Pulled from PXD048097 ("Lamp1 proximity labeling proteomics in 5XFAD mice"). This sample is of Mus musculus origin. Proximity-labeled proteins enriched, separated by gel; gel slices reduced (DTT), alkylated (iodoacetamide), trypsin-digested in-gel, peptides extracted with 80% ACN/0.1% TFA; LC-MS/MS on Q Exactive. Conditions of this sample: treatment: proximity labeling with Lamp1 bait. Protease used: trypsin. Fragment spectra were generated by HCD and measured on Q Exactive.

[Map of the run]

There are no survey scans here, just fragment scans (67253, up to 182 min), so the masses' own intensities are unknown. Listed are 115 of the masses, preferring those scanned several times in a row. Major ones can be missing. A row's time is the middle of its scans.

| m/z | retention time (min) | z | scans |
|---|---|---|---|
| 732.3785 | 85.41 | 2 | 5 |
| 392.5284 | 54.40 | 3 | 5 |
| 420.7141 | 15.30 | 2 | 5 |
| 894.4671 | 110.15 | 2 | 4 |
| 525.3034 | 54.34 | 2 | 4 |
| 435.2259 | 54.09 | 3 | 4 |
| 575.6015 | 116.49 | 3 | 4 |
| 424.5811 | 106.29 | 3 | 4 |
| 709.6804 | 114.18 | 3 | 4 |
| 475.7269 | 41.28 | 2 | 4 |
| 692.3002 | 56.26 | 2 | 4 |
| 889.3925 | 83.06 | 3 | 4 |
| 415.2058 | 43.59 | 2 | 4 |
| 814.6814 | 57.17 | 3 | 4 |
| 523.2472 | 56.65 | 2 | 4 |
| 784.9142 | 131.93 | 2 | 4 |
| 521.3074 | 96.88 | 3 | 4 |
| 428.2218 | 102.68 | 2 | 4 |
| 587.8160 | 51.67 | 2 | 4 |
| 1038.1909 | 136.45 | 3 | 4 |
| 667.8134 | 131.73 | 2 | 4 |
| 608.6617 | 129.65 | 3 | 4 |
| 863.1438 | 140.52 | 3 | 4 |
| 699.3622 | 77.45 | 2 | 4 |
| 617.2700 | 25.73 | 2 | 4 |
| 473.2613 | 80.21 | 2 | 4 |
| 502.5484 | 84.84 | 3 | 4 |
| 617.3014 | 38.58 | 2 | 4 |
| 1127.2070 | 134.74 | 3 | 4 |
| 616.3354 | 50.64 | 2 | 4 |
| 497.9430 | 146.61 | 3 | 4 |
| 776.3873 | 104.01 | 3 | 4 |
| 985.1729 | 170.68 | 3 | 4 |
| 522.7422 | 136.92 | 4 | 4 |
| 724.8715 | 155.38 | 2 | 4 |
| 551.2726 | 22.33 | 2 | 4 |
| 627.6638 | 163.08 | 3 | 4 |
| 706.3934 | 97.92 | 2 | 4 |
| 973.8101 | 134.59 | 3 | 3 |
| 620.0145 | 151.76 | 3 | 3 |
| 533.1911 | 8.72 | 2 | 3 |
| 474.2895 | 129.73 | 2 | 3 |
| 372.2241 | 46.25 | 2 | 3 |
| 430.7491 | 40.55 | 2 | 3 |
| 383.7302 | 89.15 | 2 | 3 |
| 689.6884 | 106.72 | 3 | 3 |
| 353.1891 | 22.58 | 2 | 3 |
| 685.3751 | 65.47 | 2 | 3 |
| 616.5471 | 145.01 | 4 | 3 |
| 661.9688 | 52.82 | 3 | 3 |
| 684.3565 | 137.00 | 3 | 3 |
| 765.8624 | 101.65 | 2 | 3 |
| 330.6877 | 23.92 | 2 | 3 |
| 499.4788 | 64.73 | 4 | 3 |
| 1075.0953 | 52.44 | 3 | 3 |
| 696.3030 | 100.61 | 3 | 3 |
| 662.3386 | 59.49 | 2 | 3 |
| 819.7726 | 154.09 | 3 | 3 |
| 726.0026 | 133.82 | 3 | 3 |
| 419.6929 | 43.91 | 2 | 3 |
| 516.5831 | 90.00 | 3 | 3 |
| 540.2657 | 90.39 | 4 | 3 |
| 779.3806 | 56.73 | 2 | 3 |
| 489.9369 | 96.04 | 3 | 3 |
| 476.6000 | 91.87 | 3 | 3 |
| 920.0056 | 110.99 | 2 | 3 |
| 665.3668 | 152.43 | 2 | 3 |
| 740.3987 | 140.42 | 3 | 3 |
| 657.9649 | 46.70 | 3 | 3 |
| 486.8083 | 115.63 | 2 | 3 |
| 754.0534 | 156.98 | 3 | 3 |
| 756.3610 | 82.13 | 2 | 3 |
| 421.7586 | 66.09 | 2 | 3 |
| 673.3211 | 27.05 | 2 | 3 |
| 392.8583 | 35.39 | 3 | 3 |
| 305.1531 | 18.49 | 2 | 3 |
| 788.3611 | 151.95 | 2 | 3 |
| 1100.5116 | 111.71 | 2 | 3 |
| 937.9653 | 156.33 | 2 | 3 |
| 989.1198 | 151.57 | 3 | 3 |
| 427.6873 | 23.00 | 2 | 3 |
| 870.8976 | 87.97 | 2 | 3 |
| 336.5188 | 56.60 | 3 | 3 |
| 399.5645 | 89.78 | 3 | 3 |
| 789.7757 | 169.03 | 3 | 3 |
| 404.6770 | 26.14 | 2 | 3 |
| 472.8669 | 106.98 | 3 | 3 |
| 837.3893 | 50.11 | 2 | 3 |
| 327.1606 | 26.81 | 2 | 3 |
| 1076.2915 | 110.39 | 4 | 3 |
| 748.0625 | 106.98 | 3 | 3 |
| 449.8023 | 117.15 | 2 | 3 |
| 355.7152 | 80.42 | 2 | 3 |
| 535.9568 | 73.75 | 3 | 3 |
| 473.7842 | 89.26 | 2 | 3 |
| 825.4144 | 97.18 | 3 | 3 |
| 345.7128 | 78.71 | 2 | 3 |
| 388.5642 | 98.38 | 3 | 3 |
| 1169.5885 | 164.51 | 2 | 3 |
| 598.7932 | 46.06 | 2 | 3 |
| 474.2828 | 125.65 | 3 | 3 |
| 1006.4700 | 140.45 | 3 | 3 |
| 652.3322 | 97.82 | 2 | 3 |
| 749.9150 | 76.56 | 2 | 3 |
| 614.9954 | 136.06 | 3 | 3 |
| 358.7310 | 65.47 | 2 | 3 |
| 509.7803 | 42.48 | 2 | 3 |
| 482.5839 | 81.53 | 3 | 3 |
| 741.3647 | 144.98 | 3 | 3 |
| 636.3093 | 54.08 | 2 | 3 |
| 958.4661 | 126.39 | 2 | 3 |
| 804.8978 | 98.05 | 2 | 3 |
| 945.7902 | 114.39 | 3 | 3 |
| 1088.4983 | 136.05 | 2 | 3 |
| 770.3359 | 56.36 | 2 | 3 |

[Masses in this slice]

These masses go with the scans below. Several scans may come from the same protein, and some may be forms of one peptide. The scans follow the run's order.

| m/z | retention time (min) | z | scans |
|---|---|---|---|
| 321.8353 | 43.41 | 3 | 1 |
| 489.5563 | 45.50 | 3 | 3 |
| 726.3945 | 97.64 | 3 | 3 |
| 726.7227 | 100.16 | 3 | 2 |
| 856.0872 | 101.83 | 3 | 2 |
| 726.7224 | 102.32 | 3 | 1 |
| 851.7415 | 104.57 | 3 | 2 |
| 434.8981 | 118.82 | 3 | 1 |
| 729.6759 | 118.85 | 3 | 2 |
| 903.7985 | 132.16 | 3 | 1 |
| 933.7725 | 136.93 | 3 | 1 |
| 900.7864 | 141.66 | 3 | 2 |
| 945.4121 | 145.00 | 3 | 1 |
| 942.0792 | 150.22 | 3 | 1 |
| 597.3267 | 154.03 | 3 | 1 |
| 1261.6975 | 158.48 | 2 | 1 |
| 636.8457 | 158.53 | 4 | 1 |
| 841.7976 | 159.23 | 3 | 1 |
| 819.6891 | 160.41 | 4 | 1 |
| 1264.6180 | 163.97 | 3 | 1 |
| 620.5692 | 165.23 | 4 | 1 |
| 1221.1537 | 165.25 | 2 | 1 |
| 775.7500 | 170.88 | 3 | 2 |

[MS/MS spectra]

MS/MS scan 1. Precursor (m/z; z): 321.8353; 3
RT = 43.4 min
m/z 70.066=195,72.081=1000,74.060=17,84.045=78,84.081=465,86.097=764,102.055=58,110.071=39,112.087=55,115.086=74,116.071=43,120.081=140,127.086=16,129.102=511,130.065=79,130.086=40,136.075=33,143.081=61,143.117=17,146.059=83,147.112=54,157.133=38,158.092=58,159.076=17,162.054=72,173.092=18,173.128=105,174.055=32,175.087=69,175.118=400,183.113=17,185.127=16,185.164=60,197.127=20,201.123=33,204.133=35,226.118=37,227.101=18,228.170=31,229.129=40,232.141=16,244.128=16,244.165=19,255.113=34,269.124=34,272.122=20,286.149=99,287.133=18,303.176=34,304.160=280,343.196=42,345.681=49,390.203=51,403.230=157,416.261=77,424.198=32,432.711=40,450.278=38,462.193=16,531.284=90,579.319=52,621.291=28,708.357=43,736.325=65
Matches:
1. VKDW(+31.99)VER, probability 90%
Peak annotations: y1+ +R 175.118, y2+ +E 304.160, y3+ +V 403.230, y4+ +W(+31.99) 621.291, y5+ +D 736.325, y6++ +K 432.711, b2+ +VK 228.170, b3+ +D 343.196, y1-NH3+ 158.092, y2-H2O+ 286.149, y2-NH3+ 287.133, y6-NH3++ 424.198, immonium V 72.081, immonium E-H2O 84.045, immonium K-NH3 84.081, immonium E 102.055, immonium R-NH3 112.087

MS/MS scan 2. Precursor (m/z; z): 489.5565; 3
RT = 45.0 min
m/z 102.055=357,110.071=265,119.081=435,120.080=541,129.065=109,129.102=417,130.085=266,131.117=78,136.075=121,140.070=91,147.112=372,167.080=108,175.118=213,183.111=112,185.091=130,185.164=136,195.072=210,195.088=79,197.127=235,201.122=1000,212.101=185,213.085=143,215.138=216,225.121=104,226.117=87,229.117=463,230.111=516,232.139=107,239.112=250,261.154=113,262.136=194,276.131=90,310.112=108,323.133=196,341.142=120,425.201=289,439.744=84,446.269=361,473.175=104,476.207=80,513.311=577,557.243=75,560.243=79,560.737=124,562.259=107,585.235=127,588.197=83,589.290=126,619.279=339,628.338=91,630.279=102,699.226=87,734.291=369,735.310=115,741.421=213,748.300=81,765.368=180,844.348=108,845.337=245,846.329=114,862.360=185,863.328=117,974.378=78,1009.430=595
Matches:
1. VETQFQN(+0.98)GHYDK, probability 95%
Peak annotations: y1+ +K 147.112, y2+ +D 262.136, y3+ +Y 425.201, y4+ +H 562.259, y5+ +G 619.279, y7+ +QN(+0.98) 862.360, y8+ +F 1009.430, b2+ +VE 229.117, y1-H2O+ 129.102, y1-NH3+ 130.085, y7-H2O+ 844.348, y7-NH3+ 845.337, y9-H2O++ 560.243, y9-NH3++ 560.737, a2+ 201.122, internal N(+0.98)GH 310.112, internal N(+0.98)GHY 473.175, immonium E 102.055, immonium H 110.071, immonium F 120.080, immonium Y 136.075

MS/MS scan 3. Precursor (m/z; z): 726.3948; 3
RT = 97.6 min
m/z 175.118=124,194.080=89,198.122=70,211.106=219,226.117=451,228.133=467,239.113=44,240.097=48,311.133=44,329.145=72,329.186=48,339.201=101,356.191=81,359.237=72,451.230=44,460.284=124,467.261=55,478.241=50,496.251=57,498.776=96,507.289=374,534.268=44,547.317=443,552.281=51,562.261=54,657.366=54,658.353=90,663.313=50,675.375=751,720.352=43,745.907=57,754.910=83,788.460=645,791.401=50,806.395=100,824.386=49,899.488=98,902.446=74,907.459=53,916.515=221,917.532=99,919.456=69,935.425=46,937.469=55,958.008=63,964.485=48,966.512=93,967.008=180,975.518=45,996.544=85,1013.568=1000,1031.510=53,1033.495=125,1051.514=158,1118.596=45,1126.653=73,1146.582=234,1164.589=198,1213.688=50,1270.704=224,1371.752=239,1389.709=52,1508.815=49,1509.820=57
Matches:
1. VQQAELHTGSLPQIQSTALR, probability 99%
Peak annotations: y1+ +R 175.118, y3+ +AL 359.237, y4+ +T 460.284, y5+ +S 547.317, y6+ +Q 675.375, y7+ +I 788.460, y8+ +Q 916.515, y9+ +P 1013.568, y9++ 507.289, y10+ +L 1126.653, y11+ +S 1213.688, y12+ +G 1270.704, y13+ +T 1371.752, y14+ +H 1508.815, y14++ 754.910, y18++ 975.518, b2+ +VQ 228.133, b3+ +Q 356.191, b8+ 907.459, b9+ +G 964.485, b10+ +S 1051.514, b11+ +L 1164.589, b13+ +PQ 1389.709, y6-H2O+ 657.366, y6-NH3+ 658.353, y6-H2O++ 329.186, y8-NH3+ 899.488, y9-NH3+ 996.544, y9-NH3++ 498.776, y14-H2O++ 745.907, y18-H2O++ 966.512, y18-NH3++ 967.008, b2-NH3+ 211.106, b10-H2O+ 1033.495, b11-H2O+ 1146.582, internal PQ-CO 198.122, internal PQ 226.117, internal HT 239.113, internal QAE-H2O 311.133, internal QAE 329.145, internal LPQ 339.201, internal AELH 451.230, internal PQIQ 467.261, y14+ isotope 1509.820

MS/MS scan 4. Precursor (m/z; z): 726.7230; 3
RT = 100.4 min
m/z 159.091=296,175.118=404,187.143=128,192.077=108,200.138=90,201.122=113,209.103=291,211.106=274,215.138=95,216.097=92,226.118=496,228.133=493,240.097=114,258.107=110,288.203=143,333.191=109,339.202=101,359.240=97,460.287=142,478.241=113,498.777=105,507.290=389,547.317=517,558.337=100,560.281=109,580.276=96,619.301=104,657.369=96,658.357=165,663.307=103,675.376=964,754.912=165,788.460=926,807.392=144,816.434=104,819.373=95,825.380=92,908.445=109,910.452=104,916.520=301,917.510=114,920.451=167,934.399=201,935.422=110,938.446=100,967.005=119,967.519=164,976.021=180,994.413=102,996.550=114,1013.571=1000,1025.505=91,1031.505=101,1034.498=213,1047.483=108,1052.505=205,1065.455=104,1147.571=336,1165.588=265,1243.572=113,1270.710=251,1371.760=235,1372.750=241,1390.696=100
Compared with scan 3, this peptide measures about 0.98 Da heavier. Recurring here: scan 3's y6+, y7+, y8+, y9+, y9++, y12+, y13+ and y14++. Moved by the same mass, divided by the ion's charge: that scan's b8+ to 908.445, b10+ to 1052.505, b11+ to 1165.588, b13+ to 1390.696, y18++ to 976.021.
Matches:
1. VQQ(+0.98)AELHTGSLPQIQSTALR, probability 95%
Peak annotations: y1+ +R 175.118, y2+ +L 288.203, y3+ +A 359.240, y4+ +T 460.287, y5+ +S 547.317, y6+ +Q 675.376, y7+ +I 788.460, y8+ +Q 916.520, y9+ +P 1013.571, y9++ 507.290, y12+ +GSL 1270.710, y13+ +T 1371.760, y14++ +H 754.912, y18++ 976.021, b2+ +VQ 228.133, b7+ 807.392, b8+ +T 908.445, b10+ +GS 1052.505, b11+ +L 1165.588, b13+ +PQ 1390.696, b17++ 910.452, y6-H2O+ 657.369, y6-NH3+ 658.357, y9-NH3+ 996.550, y9-NH3++ 498.777, y18-H2O++ 967.005, b2-NH3+ 211.106, b10-H2O+ 1034.498, b11-H2O+ 1147.571, a2+ 200.138, internal SL 201.122, internal QS 216.097, internal PQ 226.118, internal QQ(+0.98) 258.107, internal LPQ 339.202

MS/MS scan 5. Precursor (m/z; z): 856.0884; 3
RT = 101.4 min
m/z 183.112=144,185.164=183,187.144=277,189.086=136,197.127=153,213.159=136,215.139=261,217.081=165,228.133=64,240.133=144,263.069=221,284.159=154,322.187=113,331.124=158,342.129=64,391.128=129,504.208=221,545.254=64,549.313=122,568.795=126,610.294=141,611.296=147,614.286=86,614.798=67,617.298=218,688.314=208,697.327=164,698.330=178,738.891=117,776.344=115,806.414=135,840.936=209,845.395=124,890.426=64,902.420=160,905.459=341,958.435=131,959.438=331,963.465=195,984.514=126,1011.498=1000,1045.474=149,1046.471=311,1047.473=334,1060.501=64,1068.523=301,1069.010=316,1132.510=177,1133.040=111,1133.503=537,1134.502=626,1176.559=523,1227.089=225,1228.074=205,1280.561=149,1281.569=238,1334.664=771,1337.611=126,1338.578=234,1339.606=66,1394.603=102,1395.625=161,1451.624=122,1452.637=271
Matches:
1. ITSENPDEGFK(+14.02)PSSGTVQELNFR, probability 90%
Peak annotations: y2+ +FR 322.187, y4+ +LN 549.313, y6+ +QE 806.414, y12+ 1334.664, y13++ +K(+14.02) 738.891, y15++ +GF 840.936, y16++ +E 905.459, y18++ +PD 1011.498, y19++ +N 1068.523, y20++ +E 1133.040, y21++ +S 1176.559, y22++ +T 1227.089, b2+ +IT 215.139, b5+ +SEN 545.254, b2-H2O+ 197.127, b3-H2O+ 284.159, a2+ 187.144, internal SEN 331.124, internal PDE 342.129

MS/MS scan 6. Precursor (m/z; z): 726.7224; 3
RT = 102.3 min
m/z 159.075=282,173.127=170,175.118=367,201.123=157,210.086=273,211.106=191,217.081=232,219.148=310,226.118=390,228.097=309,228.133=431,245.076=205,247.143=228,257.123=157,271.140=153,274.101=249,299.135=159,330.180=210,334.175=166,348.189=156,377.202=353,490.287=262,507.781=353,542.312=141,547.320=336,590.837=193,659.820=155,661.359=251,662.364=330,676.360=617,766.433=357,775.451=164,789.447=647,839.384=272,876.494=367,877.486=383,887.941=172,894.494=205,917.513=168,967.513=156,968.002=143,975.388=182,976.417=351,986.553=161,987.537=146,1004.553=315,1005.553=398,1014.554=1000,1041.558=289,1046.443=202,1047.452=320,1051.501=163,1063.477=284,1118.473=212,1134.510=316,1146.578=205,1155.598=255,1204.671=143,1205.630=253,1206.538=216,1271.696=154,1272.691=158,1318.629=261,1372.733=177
Same precursor as scan 4, but 2 min later. A modification may sit on another residue here, which would move the fragments between the two sites. Recurring here: scan 4's b2+, y1+ and y5+.
Matches:
1. VQQAELHTGSLPQIQ(+0.98)STALR, probability 99%
Peak annotations: y1+ +R 175.118, y5+ 547.320, y6+ +Q(+0.98) 676.360, y7+ +I 789.447, y8+ +Q 917.513, y9+ +P 1014.554, y9++ 507.781, y12+ +GSL 1271.696, y13+ +T 1372.733, b2+ +VQ 228.133, b10+ 1051.501, y18-NH3++ 967.513, b2-NH3+ 211.106, b11-H2O+ 1146.578, y12+ isotope 1272.691

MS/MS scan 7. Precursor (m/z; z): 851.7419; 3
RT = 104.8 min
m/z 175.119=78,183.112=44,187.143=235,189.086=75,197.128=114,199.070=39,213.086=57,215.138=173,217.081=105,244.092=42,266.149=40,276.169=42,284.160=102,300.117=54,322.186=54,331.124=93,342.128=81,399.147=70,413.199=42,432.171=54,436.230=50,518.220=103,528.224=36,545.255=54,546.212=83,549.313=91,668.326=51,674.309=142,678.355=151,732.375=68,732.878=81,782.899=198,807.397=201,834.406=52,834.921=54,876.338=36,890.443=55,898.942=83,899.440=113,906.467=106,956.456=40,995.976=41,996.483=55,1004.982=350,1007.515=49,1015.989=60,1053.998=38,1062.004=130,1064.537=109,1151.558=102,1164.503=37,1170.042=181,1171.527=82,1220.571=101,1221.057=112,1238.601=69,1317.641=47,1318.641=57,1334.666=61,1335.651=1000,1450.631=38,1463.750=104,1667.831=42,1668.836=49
Relative to scan 5, the neutral mass is about 13.04 Da lighter. Shared peaks include that scan's b2+, b5+, y2+ and y4+. Shifted by that mass, divided by the ion's charge: scan 5's y13++ to 732.375, y16++ to 898.942, y18++ to 1004.982, y19++ to 1062.004, y21++ to 1170.042.
Matches:
1. ITSENPDEGFKPSSGTVQ(+0.98)ELNFR, probability 99%
Peak annotations: y1+ +R 175.119, y2+ +F 322.186, y3+ +N 436.230, y4+ +L 549.313, y5+ +E 678.355, y6+ +Q(+0.98) 807.397, y7+ +V 906.467, y8+ +T 1007.515, y9+ +G 1064.537, y10+ +S 1151.558, y11+ +S 1238.601, y12+ +P 1335.651, y12++ 668.326, y13+ +K 1463.750, y13++ 732.375, y15+ +GF 1667.831, y16++ +E 898.942, y17++ +D 956.456, y18++ +P 1004.982, y19++ +N 1062.004, y21++ +SE 1170.042, y22++ +T 1220.571, b2+ +IT 215.138, b5+ +SEN 545.255, y12-H2O+ 1317.641, y18-H2O++ 995.976, b2-H2O+ 197.128, b3-H2O+ 284.160, b4-H2O+ 413.199, b5-NH3+ 528.224, a2+ 187.143, internal TS 189.086, internal SE-H2O 199.070, internal PD 213.086, internal SE 217.081, internal EN 244.092, internal FK 276.169, internal SEN 331.124, internal PDE 342.128, internal PDEG 399.147, internal TSEN 432.171, internal PDEGFK 674.309, y13++ isotope 732.878, y16++ isotope 899.440, y18-H2O++ isotope 996.483, y12-H2O+ isotope 1318.641, y15+ isotope 1668.836

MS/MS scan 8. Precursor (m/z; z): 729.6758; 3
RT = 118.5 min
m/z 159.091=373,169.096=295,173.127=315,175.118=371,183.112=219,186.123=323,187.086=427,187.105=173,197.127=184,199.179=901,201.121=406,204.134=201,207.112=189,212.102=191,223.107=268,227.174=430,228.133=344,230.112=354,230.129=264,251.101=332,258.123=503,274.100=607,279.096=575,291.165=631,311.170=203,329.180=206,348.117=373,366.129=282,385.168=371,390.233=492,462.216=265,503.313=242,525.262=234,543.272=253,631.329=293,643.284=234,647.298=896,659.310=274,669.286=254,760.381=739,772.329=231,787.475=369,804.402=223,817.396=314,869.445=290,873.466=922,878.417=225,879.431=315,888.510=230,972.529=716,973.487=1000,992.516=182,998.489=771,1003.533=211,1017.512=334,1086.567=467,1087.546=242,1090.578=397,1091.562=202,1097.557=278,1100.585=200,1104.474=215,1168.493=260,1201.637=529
Matches:
1. LSDGGLLLSYDGSSYTTYM(+15.99)K, probability 90%
Peak annotations: y5+ 659.310, y10+ 1168.493, y15++ 879.431, b2+ +LS 201.121, b6+ 543.272, b2-H2O+ 183.112, b6-H2O+ 525.262, a2+ 173.127

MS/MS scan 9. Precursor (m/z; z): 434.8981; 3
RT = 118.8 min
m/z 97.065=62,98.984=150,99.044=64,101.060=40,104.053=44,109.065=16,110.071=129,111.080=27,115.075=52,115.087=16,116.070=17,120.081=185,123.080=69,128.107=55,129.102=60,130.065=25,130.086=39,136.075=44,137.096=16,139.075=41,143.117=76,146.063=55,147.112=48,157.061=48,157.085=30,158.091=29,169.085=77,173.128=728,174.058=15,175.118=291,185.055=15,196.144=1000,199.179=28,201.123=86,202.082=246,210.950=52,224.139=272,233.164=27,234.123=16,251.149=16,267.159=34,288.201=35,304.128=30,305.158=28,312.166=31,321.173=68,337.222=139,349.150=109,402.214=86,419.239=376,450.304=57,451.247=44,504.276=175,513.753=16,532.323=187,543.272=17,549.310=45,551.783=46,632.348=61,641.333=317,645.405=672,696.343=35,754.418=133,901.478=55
Matches:
1. SISNFLHSLER, probability 99%
Peak annotations: y1+ +R 175.118, y4+ +SLE 504.276, y5+ +H 641.333, y5++ 321.173, y6+ +L 754.418, y7+ +F 901.478, y7++ 451.247, y9++ +SN 551.783, b2+ +SI 201.123, y1-NH3+ 158.091, y5-H2O++ 312.166, y9-NH3++ 543.272, a2+ 173.128, internal SNF 349.150, immonium H 110.071, immonium F 120.081

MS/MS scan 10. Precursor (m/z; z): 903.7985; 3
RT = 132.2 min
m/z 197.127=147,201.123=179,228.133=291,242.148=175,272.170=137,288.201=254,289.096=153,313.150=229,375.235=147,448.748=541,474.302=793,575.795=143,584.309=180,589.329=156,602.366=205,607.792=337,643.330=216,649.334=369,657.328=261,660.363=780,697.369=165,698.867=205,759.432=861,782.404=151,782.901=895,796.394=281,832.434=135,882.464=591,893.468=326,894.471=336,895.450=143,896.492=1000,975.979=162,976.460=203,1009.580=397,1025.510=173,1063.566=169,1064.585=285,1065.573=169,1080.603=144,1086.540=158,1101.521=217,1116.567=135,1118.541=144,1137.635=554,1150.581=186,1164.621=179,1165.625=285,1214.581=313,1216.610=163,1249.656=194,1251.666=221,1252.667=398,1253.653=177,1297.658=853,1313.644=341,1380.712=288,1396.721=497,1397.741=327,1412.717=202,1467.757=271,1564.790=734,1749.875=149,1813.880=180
Matches:
1. VQAERPDTM(+15.99)LGVVC(+57.02)GALHVADVSLR, probability 99%
Peak annotations: y2+ +LR 288.201, y3+ +S 375.235, y4+ +V 474.302, y5+ +D 589.329, y6+ +A 660.363, y7+ +V 759.432, y8+ +H 896.492, y8++ 448.748, y9+ +L 1009.580, y10+ +A 1080.603, y11+ +G 1137.635, y12+ +C(+57.02) 1297.658, y12++ 649.334, y13+ +V 1396.721, y13++ 698.867, b2+ +VQ 228.133, b5+ +AER 584.309, b7+ +PD 796.394, b11+ 1214.581, b11++ 607.792, b12+ +V 1313.644, b12++ 657.328, b13+ +V 1412.717, b17+ 1813.880, b18++ +H 975.979, b19++ +V 1025.510, b21++ +AD 1118.541, y6-NH3+ 643.330, b11-CH4SO+ 1150.581, parent-CH4SO+++ 882.464, internal SL 201.123, internal C(+57.02)GA 289.096
Another precursor seems to contribute: AAVPSGASTGIYEALELR (2+, m/z 902.98): b3+ 242.148, y7+ 893.468, y9+ 1063.566, y10+ 1164.621

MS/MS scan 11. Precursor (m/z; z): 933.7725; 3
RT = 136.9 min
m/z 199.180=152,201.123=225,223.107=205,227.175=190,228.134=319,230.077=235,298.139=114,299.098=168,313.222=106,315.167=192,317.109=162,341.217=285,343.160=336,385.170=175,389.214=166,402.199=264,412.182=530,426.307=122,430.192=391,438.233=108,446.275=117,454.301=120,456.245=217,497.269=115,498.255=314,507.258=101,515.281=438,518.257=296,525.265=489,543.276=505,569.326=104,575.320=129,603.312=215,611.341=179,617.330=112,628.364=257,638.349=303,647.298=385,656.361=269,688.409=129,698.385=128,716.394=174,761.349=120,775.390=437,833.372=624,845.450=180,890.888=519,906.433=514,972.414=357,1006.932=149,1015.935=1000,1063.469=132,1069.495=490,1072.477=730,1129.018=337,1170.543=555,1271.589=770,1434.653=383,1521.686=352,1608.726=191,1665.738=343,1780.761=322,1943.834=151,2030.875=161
Relative to scan 8, the neutral mass is about 612.29 Da heavier. The peaks in common include that scan's b2+ and b6+. Moved by the same mass: that scan's y5+ to 1271.589 (y10+ here), y10+ to 1780.761 (y15+ here).
Matches:
1. LSDGGLLLSYDGSSYTTYMKEEVDR, probability 99%
Peak annotations: y3+ +VDR 389.214, y4+ +E 518.257, y5+ +E 647.298, y6+ +K 775.390, y7+ +M 906.433, y8+ +Y 1069.495, y9+ +T 1170.543, y10+ +T 1271.589, y11+ +Y 1434.653, y12+ +S 1521.686, y12++ 761.349, y13+ +S 1608.726, y14+ +G 1665.738, y14++ 833.372, y15+ +D 1780.761, y15++ 890.888, y16+ +Y 1943.834, y16++ 972.414, y17+ +S 2030.875, y17++ 1015.935, y18++ +L 1072.477, y19++ +L 1129.018, b2+ +LS 201.123, b5+ +DGG 430.192, b6+ +L 543.276, b7+ +L 656.361, y17-H2O++ 1006.932, y18-H2O++ 1063.469, b3-H2O+ 298.139, b5-H2O+ 412.182, b6-H2O+ 525.265, b7-H2O+ 638.349, a5+ 402.199, a6+ 515.281, a7+ 628.364, internal LL-CO 199.180, internal LL 227.175, internal GGL 228.134, internal DGG 230.077, internal SDGG 317.109, internal GGLL 341.217, internal DGGL 343.160

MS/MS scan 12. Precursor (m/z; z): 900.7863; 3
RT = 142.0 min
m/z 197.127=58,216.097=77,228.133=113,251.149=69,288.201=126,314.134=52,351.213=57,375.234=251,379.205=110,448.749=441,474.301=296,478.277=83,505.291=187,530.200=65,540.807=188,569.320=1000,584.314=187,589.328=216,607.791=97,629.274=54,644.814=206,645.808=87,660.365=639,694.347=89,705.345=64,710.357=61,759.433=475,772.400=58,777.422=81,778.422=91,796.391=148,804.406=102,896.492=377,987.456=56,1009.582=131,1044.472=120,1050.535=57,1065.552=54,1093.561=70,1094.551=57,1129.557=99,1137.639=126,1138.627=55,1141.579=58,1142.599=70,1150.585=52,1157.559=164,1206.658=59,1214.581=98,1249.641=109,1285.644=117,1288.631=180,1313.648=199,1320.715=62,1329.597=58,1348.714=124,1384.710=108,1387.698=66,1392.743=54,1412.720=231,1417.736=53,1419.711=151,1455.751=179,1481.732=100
Compared with scan 10, the neutral mass is about 9.04 Da lighter. The peaks in common include scan 10's y4+, y5+, y6+, y7+, y8+, y8++, y9+ and y11+. Moved by the same mass, divided by the ion's charge: scan 10's y12+ to 1288.631, y12++ to 644.814, y13+ to 1387.698, y13++ to 694.347.
Matches:
1. VQAERPDTM(+15.99)LGVVC(+47.98)GALHVADVSLR, probability 90%
Peak annotations: y2+ +LR 288.201, y3+ +S 375.234, y4+ +V 474.301, y5+ +D 589.328, y6+ +A 660.365, y7+ +V 759.433, y8+ +H 896.492, y8++ 448.749, y9+ +L 1009.582, y9++ 505.291, y10++ +A 540.807, y11+ +G 1137.639, y11++ 569.320, y12+ +C(+47.98) 1288.631, y12++ 644.814, y13+ +V 1387.698, y13++ 694.347, y15++ +GV 772.400, b2+ +VQ 228.133, b5+ +AER 584.314, b7+ +PD 796.391, b9+ +TM(+15.99) 1044.472, b10+ +L 1157.559, b11+ +G 1214.581, b11++ 607.791, b12+ +V 1313.648, b13+ +V 1412.720, b10-CH4SO+ 1093.561, b11-CH4SO+ 1150.585, b12-CH4SO+ 1249.641, b13-CH4SO+ 1348.714, a10+ 1129.557, a12+ 1285.644, internal LH 251.149, internal PDT 314.134, internal GALH 379.205

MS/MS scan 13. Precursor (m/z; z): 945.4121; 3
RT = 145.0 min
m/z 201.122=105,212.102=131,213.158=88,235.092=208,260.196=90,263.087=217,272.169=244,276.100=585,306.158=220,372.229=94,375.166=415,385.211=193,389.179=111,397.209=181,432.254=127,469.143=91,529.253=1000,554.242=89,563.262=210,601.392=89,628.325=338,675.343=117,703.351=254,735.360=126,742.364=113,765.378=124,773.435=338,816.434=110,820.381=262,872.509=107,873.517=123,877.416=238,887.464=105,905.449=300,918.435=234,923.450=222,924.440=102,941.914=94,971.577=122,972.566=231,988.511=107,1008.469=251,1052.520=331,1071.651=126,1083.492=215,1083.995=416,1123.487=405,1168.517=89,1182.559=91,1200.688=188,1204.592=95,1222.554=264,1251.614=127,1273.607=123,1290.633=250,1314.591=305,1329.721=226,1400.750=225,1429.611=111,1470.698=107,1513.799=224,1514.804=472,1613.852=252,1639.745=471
Matches:
1. MMYGVSPWGDAPIDFEN(+0.98)SAHVPC(+57.02)PR, probability 85%
Peak annotations: y2+ +PR 272.169, y4+ +PC(+57.02) 529.253, y5+ +V 628.325, y6+ +H 765.378, y8+ +SA 923.450, y11+ +FEN(+0.98) 1314.591, y12+ +D 1429.611, y14+ +PI 1639.745, y14++ 820.381, y17++ +GDA 941.914, y19++ +PW 1083.492, b2+ +MM 263.087, y5-NH3++ 306.158, y8-H2O+ 905.449, a2+ 235.092, internal DAPI 397.209, y19++ isotope 1083.995

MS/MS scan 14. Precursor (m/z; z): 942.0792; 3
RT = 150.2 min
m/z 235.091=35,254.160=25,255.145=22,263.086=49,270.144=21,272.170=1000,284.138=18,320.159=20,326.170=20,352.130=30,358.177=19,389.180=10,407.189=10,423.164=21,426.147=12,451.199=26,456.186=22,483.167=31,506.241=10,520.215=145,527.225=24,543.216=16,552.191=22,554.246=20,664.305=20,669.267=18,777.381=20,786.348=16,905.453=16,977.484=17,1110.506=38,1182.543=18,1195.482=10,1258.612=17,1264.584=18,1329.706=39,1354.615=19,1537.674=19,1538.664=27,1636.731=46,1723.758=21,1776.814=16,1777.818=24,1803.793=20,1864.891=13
Matches:
1. MMYGVSPWGDAPIDFENSAHVPC(+47.98)PR, probability 40%
Peak annotations: y2+ +PR 272.170, y3+ +C(+47.98) 423.164, y4+ +P 520.215, b2+ +MM 263.086, b3+ +Y 426.147, b4+ +G 483.167, b6+ +VS 669.267, b11+ 1195.482, y2-H2O+ 254.160, y2-NH3+ 255.145, a2+ 235.091, internal PW 284.138, internal YGV 320.159, internal PID 326.170, internal MYG 352.130, internal YGVS 407.189, internal MYGV 451.199, internal PWGD 456.186, internal PWGDA 527.225

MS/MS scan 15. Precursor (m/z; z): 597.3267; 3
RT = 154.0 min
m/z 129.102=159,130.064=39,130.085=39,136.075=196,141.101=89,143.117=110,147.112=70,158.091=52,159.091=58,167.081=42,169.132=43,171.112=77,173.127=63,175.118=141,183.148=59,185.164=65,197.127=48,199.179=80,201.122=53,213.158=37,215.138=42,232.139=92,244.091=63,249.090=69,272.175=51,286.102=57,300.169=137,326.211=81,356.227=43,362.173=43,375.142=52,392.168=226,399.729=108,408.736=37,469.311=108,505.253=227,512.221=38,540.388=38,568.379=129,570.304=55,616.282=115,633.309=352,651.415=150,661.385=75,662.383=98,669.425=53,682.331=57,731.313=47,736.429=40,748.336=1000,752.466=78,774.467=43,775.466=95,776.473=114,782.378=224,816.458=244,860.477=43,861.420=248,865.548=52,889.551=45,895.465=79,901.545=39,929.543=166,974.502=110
Matches:
1. KNLLVTM(+15.99)LIDQLC(+57.02)GR, probability 99%
Peak annotations: y1+ +R 175.118, y2+ +G 232.139, y3+ +C(+57.02) 392.168, y4+ +L 505.253, y5+ +Q 633.309, y6+ +D 748.336, y7+ +I 861.420, y8+ +L 974.502, b3+ +KNL 356.227, b4+ +L 469.311, b5+ +V 568.379, b6+ +T 669.425, b7+ +M(+15.99) 816.458, b7++ 408.736, b8+ +L 929.543, y1-NH3+ 158.091, y3-NH3+ 375.142, y5-NH3+ 616.282, y6-NH3+ 731.313, b6-H2O+ 651.415, b6-H2O++ 326.211, b7-CH4SO+ 752.466, b7-H2O++ 399.729, b8-CH4SO+ 865.548, a5+ 540.388, a8+ 901.545, internal VT-CO 173.127, internal LV-CO 185.164, internal VT 201.122, internal LV 213.158, internal DQ 244.091, internal TM(+15.99) 249.090, internal TM(+15.99)L 362.173

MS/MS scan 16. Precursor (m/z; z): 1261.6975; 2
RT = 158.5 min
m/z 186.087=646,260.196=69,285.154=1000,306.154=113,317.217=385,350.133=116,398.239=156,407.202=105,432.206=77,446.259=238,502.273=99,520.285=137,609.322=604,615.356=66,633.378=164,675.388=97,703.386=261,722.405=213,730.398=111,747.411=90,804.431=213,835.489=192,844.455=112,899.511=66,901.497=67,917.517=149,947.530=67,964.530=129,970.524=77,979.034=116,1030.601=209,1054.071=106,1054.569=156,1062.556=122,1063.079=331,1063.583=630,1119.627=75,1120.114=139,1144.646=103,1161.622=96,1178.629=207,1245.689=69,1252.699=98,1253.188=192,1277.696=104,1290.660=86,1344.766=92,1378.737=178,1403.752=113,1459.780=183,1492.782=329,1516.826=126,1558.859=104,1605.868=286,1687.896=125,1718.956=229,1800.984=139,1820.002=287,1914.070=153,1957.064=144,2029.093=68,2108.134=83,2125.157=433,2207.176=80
Matches:
1. GQVLPAHTLLNTVDVELIYEGIK, probability 99%
Peak annotations: y2+ +IK 260.196, y3+ +G 317.217, y4+ +E 446.259, y5+ +Y 609.322, y6+ +I 722.405, y7+ +L 835.489, y8+ +E 964.530, y10+ +DV 1178.629, y11+ +V 1277.696, y12+ +T 1378.737, y13+ +N 1492.782, y14+ +L 1605.868, y15+ +L 1718.956, y16+ +T 1820.002, y17+ +H 1957.064, y17++ 979.034, y19+ +PA 2125.157, y19++ 1063.079, y20++ +L 1119.627, b2+ +GQ 186.087, b3+ +V 285.154, b4+ +L 398.239, b7+ +PAH 703.386, b8+ +T 804.431, b9+ +L 917.517, b10+ +L 1030.601, b11+ +N 1144.646, b12+ +T 1245.689, b13+ +V 1344.766, b14+ +D 1459.780, b14++ 730.398, b15+ +V 1558.859, b16+ +E 1687.896, b16++ 844.455, b17+ +L 1800.984, b18+ +I 1914.070, y16-H2O++ 901.497, y17-NH3++ 970.524, y19-NH3+ 2108.134, y19-H2O++ 1054.071, y19-NH3++ 1054.569, b9-H2O+ 899.511, a7+ 675.388, parent-H2O++ 1252.699, parent-NH3++ 1253.188, internal PAH 306.154, internal YEG 350.133, internal PAHT 407.202, internal PAHTL 520.285, y19++ isotope 1063.583

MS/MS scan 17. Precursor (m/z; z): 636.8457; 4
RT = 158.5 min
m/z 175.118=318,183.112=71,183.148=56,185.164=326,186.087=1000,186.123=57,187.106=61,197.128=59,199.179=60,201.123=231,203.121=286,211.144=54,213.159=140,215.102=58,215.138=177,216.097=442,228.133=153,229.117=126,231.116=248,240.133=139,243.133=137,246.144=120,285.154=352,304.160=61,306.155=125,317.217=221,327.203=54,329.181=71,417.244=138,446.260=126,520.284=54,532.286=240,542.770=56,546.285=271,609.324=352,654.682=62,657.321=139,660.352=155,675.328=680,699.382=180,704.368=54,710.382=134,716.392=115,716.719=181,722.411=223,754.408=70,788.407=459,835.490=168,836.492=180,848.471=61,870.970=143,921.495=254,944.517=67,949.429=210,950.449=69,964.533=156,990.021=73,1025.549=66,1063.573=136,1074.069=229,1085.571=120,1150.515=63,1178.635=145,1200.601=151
Compared with scan 16, this peptide measures about 21.97 Da heavier. Shared peaks include that scan's b2+, b3+, y3+, y4+, y5+, y6+ and y7+. Moved by the same mass, divided by the ion's charge: that scan's y10+ to 1200.601, y17++ to 990.021, y19++ to 1074.069.
Matches:
1. GQVLPAHTLLNTVDVELIYEGIK plus a sodium ion in place of a proton (+21.982 Da), site not determined, probability 90%
Peak annotations: y3+ +GIK 317.217, y4+ +E 446.260, y5+ +Y 609.324, y6+ +I 722.411, y7+ +L 835.490, y9+ +VE(+21.98) 1085.571, y10+ +D 1200.601, y15++ 870.970, y16++ +T 921.495, y17++ +H 990.021, y17+++ 660.352, y18++ +A 1025.549, y19++ +P 1074.069, y19+++ 716.392, b2+ +GQ 186.087, b3+ +V 285.154, internal PAH 306.155, internal LNT 329.181, internal PAHTL 520.284, y7+ isotope 836.492

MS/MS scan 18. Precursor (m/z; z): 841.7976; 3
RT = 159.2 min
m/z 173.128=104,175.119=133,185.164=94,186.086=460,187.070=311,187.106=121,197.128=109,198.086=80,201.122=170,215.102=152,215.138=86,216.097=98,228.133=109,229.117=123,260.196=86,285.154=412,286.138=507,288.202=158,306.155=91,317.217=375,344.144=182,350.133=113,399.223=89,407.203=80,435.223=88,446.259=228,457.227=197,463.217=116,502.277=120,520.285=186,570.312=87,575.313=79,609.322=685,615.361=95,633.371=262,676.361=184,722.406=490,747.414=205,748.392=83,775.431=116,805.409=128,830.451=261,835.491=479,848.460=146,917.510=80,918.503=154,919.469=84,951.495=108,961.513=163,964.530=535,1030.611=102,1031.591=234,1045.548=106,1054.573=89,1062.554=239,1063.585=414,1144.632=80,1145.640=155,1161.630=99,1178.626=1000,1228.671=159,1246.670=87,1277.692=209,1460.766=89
Compared with scan 16, the neutral mass is about 0.99 Da heavier. Shared peaks include that scan's y3+, y4+, y5+, y6+, y7+, y8+, y10+ and y11+. Shifted by that mass: that scan's b3+ to 286.138, b4+ to 399.223, b8+ to 805.409, b9+ to 918.503, b10+ to 1031.591.
Matches:
1. GQ(+0.98)VLPAHTLLNTVDVELIYEGIK, probability 85%
Peak annotations: y2+ +IK 260.196, y3+ +G 317.217, y4+ +E 446.259, y5+ +Y 609.322, y6+ +I 722.406, y7+ +L 835.491, y8+ +E 964.530, y10+ +DV 1178.626, y11+ +V 1277.692, b2+ +GQ(+0.98) 187.070, b3+ +V 286.138, b4+ +L 399.223, b8+ 805.409, b9+ +L 918.503, b10+ +L 1031.591, b11+ +N 1145.640, b12+ +T 1246.670, b14+ +VD 1460.766, y19-NH3++ 1054.573, b12-H2O+ 1228.671, internal TV-CO 173.128, internal VD-CO 187.106, internal TL-H2O 197.128, internal NT-H2O 198.086, internal TV 201.122, internal VD 215.102, internal TL 215.138, internal NT 216.097, internal LN 228.133, internal Q(+0.98)V 229.117, internal PAH 306.155, internal DVE 344.144, internal YEG 350.133, internal PAHT 407.203, internal DVEL 457.227, internal IYEG 463.217, internal PAHTL 520.285, internal PAHTLL 633.371

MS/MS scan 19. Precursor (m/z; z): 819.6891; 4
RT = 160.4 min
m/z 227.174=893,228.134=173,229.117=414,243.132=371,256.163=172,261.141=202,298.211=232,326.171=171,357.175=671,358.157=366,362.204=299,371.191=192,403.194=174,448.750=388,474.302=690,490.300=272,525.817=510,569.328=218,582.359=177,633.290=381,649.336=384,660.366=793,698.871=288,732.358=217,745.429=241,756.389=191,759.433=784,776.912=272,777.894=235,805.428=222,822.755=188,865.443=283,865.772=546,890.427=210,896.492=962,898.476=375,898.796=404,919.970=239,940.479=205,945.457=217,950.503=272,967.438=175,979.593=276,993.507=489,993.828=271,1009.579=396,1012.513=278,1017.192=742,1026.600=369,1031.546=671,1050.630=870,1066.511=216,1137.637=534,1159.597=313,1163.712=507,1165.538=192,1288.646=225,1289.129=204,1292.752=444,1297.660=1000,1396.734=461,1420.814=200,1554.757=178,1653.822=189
Against scan 10, the neutral mass is about 566.35 Da heavier. Shared peaks include scan 10's y8+, y8++, y9+, y11+, y12+, y12++, y13+ and y13++.
Matches:
1. LIAEK(+27.99)VQAERPDTMLGVVC(+57.02)GALHVADVSLR, probability 80%
Peak annotations: y4+ 474.302, y6+ +AD 660.366, y7+ +V 759.433, y8+ +H 896.492, y8++ 448.750, y9+ +L 1009.579, y11+ +GA 1137.637, y11++ 569.328, y12+ +C(+57.02) 1297.660, y12++ 649.336, y13+ +V 1396.734, y13++ 698.871, y15++ +GV 776.912, y23+++ 822.755, y24+++ +Q 865.443, y25+++ +V 898.476, y26+++ +K(+27.99) 950.503, y27+++ +E 993.507, y28+++ +A 1017.192, b2+ +LI 227.174, b3+ +A 298.211, b21+++ 756.389, y24-H2O++ 1288.646, internal VQ 228.134, internal K(+27.99)V 256.163, internal AEK(+27.99) 357.175, y24+++ isotope 865.772

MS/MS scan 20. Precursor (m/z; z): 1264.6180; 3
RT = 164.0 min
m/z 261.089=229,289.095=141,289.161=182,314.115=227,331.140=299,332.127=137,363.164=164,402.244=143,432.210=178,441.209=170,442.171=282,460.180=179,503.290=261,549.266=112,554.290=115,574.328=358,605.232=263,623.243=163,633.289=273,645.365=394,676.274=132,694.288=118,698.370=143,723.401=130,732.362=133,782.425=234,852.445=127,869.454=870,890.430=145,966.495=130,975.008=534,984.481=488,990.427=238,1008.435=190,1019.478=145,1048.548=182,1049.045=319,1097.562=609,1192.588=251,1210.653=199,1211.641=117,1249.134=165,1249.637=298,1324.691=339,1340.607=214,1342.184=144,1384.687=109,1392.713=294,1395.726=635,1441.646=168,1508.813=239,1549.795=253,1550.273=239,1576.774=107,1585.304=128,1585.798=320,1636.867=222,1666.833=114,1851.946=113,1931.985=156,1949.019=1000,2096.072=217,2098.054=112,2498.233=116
Matches:
1. EMAQYASNITSVLC(+57.02)QFPSQQIANILDSHAATLNR, probability 99%
Peak annotations: y2+ +NR 289.161, y3+ +L 402.244, y4+ +T 503.290, y5+ +A 574.328, y6+ +A 645.365, y7+ +H 782.425, y8+ +S 869.454, y9+ +D 984.481, y10+ +L 1097.562, y11+ +I 1210.653, y12+ +N 1324.691, y13+ +A 1395.726, y13++ 698.370, y14+ +I 1508.813, y15+ +Q 1636.867, y17+ +SQ 1851.946, y18+ +P 1949.019, y18++ 975.008, y19+ +F 2096.072, y19++ 1048.548, y21++ +C(+57.02)Q 1192.588, y22++ +L 1249.134, y24++ +SV 1342.184, y25++ +T 1392.713, y28++ +SNI 1549.795, y29++ +A 1585.304, y30++ +Y 1666.833, b2+ +EM 261.089, b3+ +A 332.127, b4+ +Q 460.180, b5+ +Y 623.243, b6+ +A 694.288, b9+ +SNI 1008.435, y18-NH3+ 1931.985, y18-NH3++ 966.495, y29-NH3++ 1576.774, b3-H2O+ 314.115, b4-H2O+ 442.171, b5-H2O+ 605.232, b6-H2O+ 676.274, b9-H2O+ 990.427, internal C(+57.02)Q 289.095, internal MAQ 331.140, internal AQY 363.164, internal PSQQ 441.209, internal PSQQI 554.290, y19++ isotope 1049.045, y22++ isotope 1249.637, y29++ isotope 1585.798

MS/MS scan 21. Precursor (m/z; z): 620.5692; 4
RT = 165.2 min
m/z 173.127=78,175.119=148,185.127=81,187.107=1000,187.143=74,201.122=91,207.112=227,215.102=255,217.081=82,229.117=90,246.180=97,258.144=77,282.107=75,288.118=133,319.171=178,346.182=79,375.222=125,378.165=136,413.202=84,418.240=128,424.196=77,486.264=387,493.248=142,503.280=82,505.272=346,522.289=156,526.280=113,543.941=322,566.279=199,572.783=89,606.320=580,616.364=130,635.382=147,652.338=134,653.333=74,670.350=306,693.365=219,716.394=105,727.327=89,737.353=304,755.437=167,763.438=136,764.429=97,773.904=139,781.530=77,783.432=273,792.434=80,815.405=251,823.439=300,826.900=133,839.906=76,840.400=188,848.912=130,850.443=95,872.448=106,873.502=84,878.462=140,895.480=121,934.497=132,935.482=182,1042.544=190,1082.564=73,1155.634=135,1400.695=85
Matches:
1. TLRDPSLPLLELQDIMTSVSGR + a calcium ion in place of two protons (+37.947 Da) (site open), probability 40%
Peak annotations: y1+ +R 175.119, y3+ +SG 319.171, y4+ +V 418.240, y5+ +S 505.272, y6+ +T 606.320, y7+ +M 737.353, y8+ +I 850.443, y15++ 848.912, b4+ 486.264, b6+ +PS 670.350, b7+ +L 783.432, b14++ 815.405, y15-H2O++ 839.906, y15-NH3++ 840.400, b6-H2O+ 652.338, a2+ 187.143, a7+ 755.437, internal DPSL 413.202

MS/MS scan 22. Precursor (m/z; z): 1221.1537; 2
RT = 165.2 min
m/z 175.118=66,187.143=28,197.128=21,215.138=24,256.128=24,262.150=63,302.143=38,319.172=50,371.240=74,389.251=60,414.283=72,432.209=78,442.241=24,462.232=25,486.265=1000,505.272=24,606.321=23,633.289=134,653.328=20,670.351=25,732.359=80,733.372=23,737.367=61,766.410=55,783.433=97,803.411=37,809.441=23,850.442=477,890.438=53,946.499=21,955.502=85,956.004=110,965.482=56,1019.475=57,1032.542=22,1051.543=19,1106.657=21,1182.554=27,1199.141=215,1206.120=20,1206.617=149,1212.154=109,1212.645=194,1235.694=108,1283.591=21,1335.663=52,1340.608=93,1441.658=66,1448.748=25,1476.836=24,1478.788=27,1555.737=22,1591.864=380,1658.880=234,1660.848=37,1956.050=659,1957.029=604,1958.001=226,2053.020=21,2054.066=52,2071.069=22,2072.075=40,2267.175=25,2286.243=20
Matches:
1. TLRDPSLPLLELQDIMTSVSGR, probability 99%
Peak annotations: y1+ +R 175.118, y3+ +SG 319.172, y5+ +SV 505.272, y6+ +T 606.321, y7+ +M 737.367, y8+ +I 850.442, y9+ +D 965.482, y11+ +LQ 1206.617, y12+ +E 1335.663, y13+ +L 1448.748, y15+ +PL 1658.880, y18+ +PSL 1956.050, y19+ +D 2071.069, b2+ +TL 215.138, b3+ +R 371.240, b4+ +D 486.265, b6+ +PS 670.351, b7+ +L 783.433, b10+ +PLL 1106.657, b11+ +E 1235.694, b13+ +LQ 1476.836, b14+ +D 1591.864, b21+ 2267.175, y3-NH3+ 302.143, y19-NH3+ 2054.066, b2-H2O+ 197.128, b6-NH3+ 653.328, b7-NH3+ 766.410, a2+ 187.143, parent-H2O++ 1212.154, parent-NH3++ 1212.645, y19+ isotope 2072.075

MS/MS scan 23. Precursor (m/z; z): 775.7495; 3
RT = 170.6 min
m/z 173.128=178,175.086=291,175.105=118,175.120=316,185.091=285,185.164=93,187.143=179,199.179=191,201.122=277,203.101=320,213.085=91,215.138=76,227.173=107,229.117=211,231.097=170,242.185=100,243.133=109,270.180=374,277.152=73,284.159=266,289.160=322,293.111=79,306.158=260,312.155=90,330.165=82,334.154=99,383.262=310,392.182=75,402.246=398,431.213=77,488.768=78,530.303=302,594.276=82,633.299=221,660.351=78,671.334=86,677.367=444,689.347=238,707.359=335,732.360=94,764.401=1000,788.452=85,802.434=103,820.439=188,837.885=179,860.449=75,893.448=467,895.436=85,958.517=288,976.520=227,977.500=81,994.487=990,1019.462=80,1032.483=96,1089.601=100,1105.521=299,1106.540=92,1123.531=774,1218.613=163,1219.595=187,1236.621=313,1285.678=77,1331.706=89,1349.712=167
Matches: unassigned

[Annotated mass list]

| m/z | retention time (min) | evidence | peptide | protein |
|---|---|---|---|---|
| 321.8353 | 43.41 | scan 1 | VKDW(+31.99)VER | Acaca |
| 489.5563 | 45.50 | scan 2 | VETQFQN(+0.98)GHYDK | Acaca |
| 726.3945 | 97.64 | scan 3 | VQQAELHTGSLPQIQSTALR | Acaca |
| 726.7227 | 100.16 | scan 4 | VQQ(+0.98)AELHTGSLPQIQSTALR | Acaca |
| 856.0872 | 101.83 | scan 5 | ITSENPDEGFK(+14.02)PSSGTVQELNFR | Acaca (or a close relative) |
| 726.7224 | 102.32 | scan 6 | VQQAELHTGSLPQIQ(+0.98)STALR | Acaca |
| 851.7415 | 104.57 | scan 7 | ITSENPDEGFKPSSGTVQ(+0.98)ELNFR | Acaca (or a close relative) |
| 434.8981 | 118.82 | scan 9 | SISNFLHSLER | Acaca |
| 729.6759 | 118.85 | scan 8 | LSDGGLLLSYDGSSYTTYM(+15.99)K | Acaca |
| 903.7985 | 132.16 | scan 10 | VQAERPDTM(+15.99)LGVVC(+57.02)GALHVADVSLR | Acaca |
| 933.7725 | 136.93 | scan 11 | LSDGGLLLSYDGSSYTTYMKEEVDR | Acaca |
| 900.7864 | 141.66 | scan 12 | VQAERPDTM(+15.99)LGVVC(+47.98)GALHVADVSLR | Acaca |
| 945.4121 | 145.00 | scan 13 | MMYGVSPWGDAPIDFEN(+0.98)SAHVPC(+57.02)PR | Acaca |
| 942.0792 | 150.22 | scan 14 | MMYGVSPWGDAPIDFENSAHVPC(+47.98)PR (only a guess) | Acaca, if the peptide is right |
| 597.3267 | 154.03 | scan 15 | KNLLVTM(+15.99)LIDQLC(+57.02)GR | Acaca |
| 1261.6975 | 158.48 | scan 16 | GQVLPAHTLLNTVDVELIYEGIK | Acaca |
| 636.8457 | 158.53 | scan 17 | GQVLPAHTLLNTVDVELIYEGIK with a sodium ion in place of a proton (+21.982 Da) (unlocalised) | Acaca |
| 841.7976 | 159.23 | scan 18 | GQ(+0.98)VLPAHTLLNTVDVELIYEGIK | Acaca |
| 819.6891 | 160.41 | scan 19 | LIAEK(+27.99)VQAERPDTMLGVVC(+57.02)GALHVADVSLR (uncertain) | Acaca, if the peptide is right |
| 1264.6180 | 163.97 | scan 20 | EMAQYASNITSVLC(+57.02)QFPSQQIANILDSHAATLNR | Acaca |
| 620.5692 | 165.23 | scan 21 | TLRDPSLPLLELQDIMTSVSGR + a calcium ion in place of two protons (+37.947 Da) (site open) (only a guess) | Acaca, if the peptide is right |
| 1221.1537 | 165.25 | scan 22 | TLRDPSLPLLELQDIMTSVSGR | Acaca |
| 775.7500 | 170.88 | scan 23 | unlabelled | - |

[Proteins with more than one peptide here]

- Scans 1, 2, 3, 4, 5, 6, 7, 8, 9, 10, 11, 12, 13, 15, 16, 17, 18, 20 and 22: 13 peptides of Acetyl-CoA carboxylase 1 (Acaca, Q5SWU9). These scans cover residues 477-501, 509-531, 620-644, 646-679, 708-732, 825-844, 877-883, 887-908, 920-953, 996-1007 and 1036-1050 of its 2345 residues. 1 of the peptides could also come from a close relative. Scans 14, 19 and 21 may belong here too.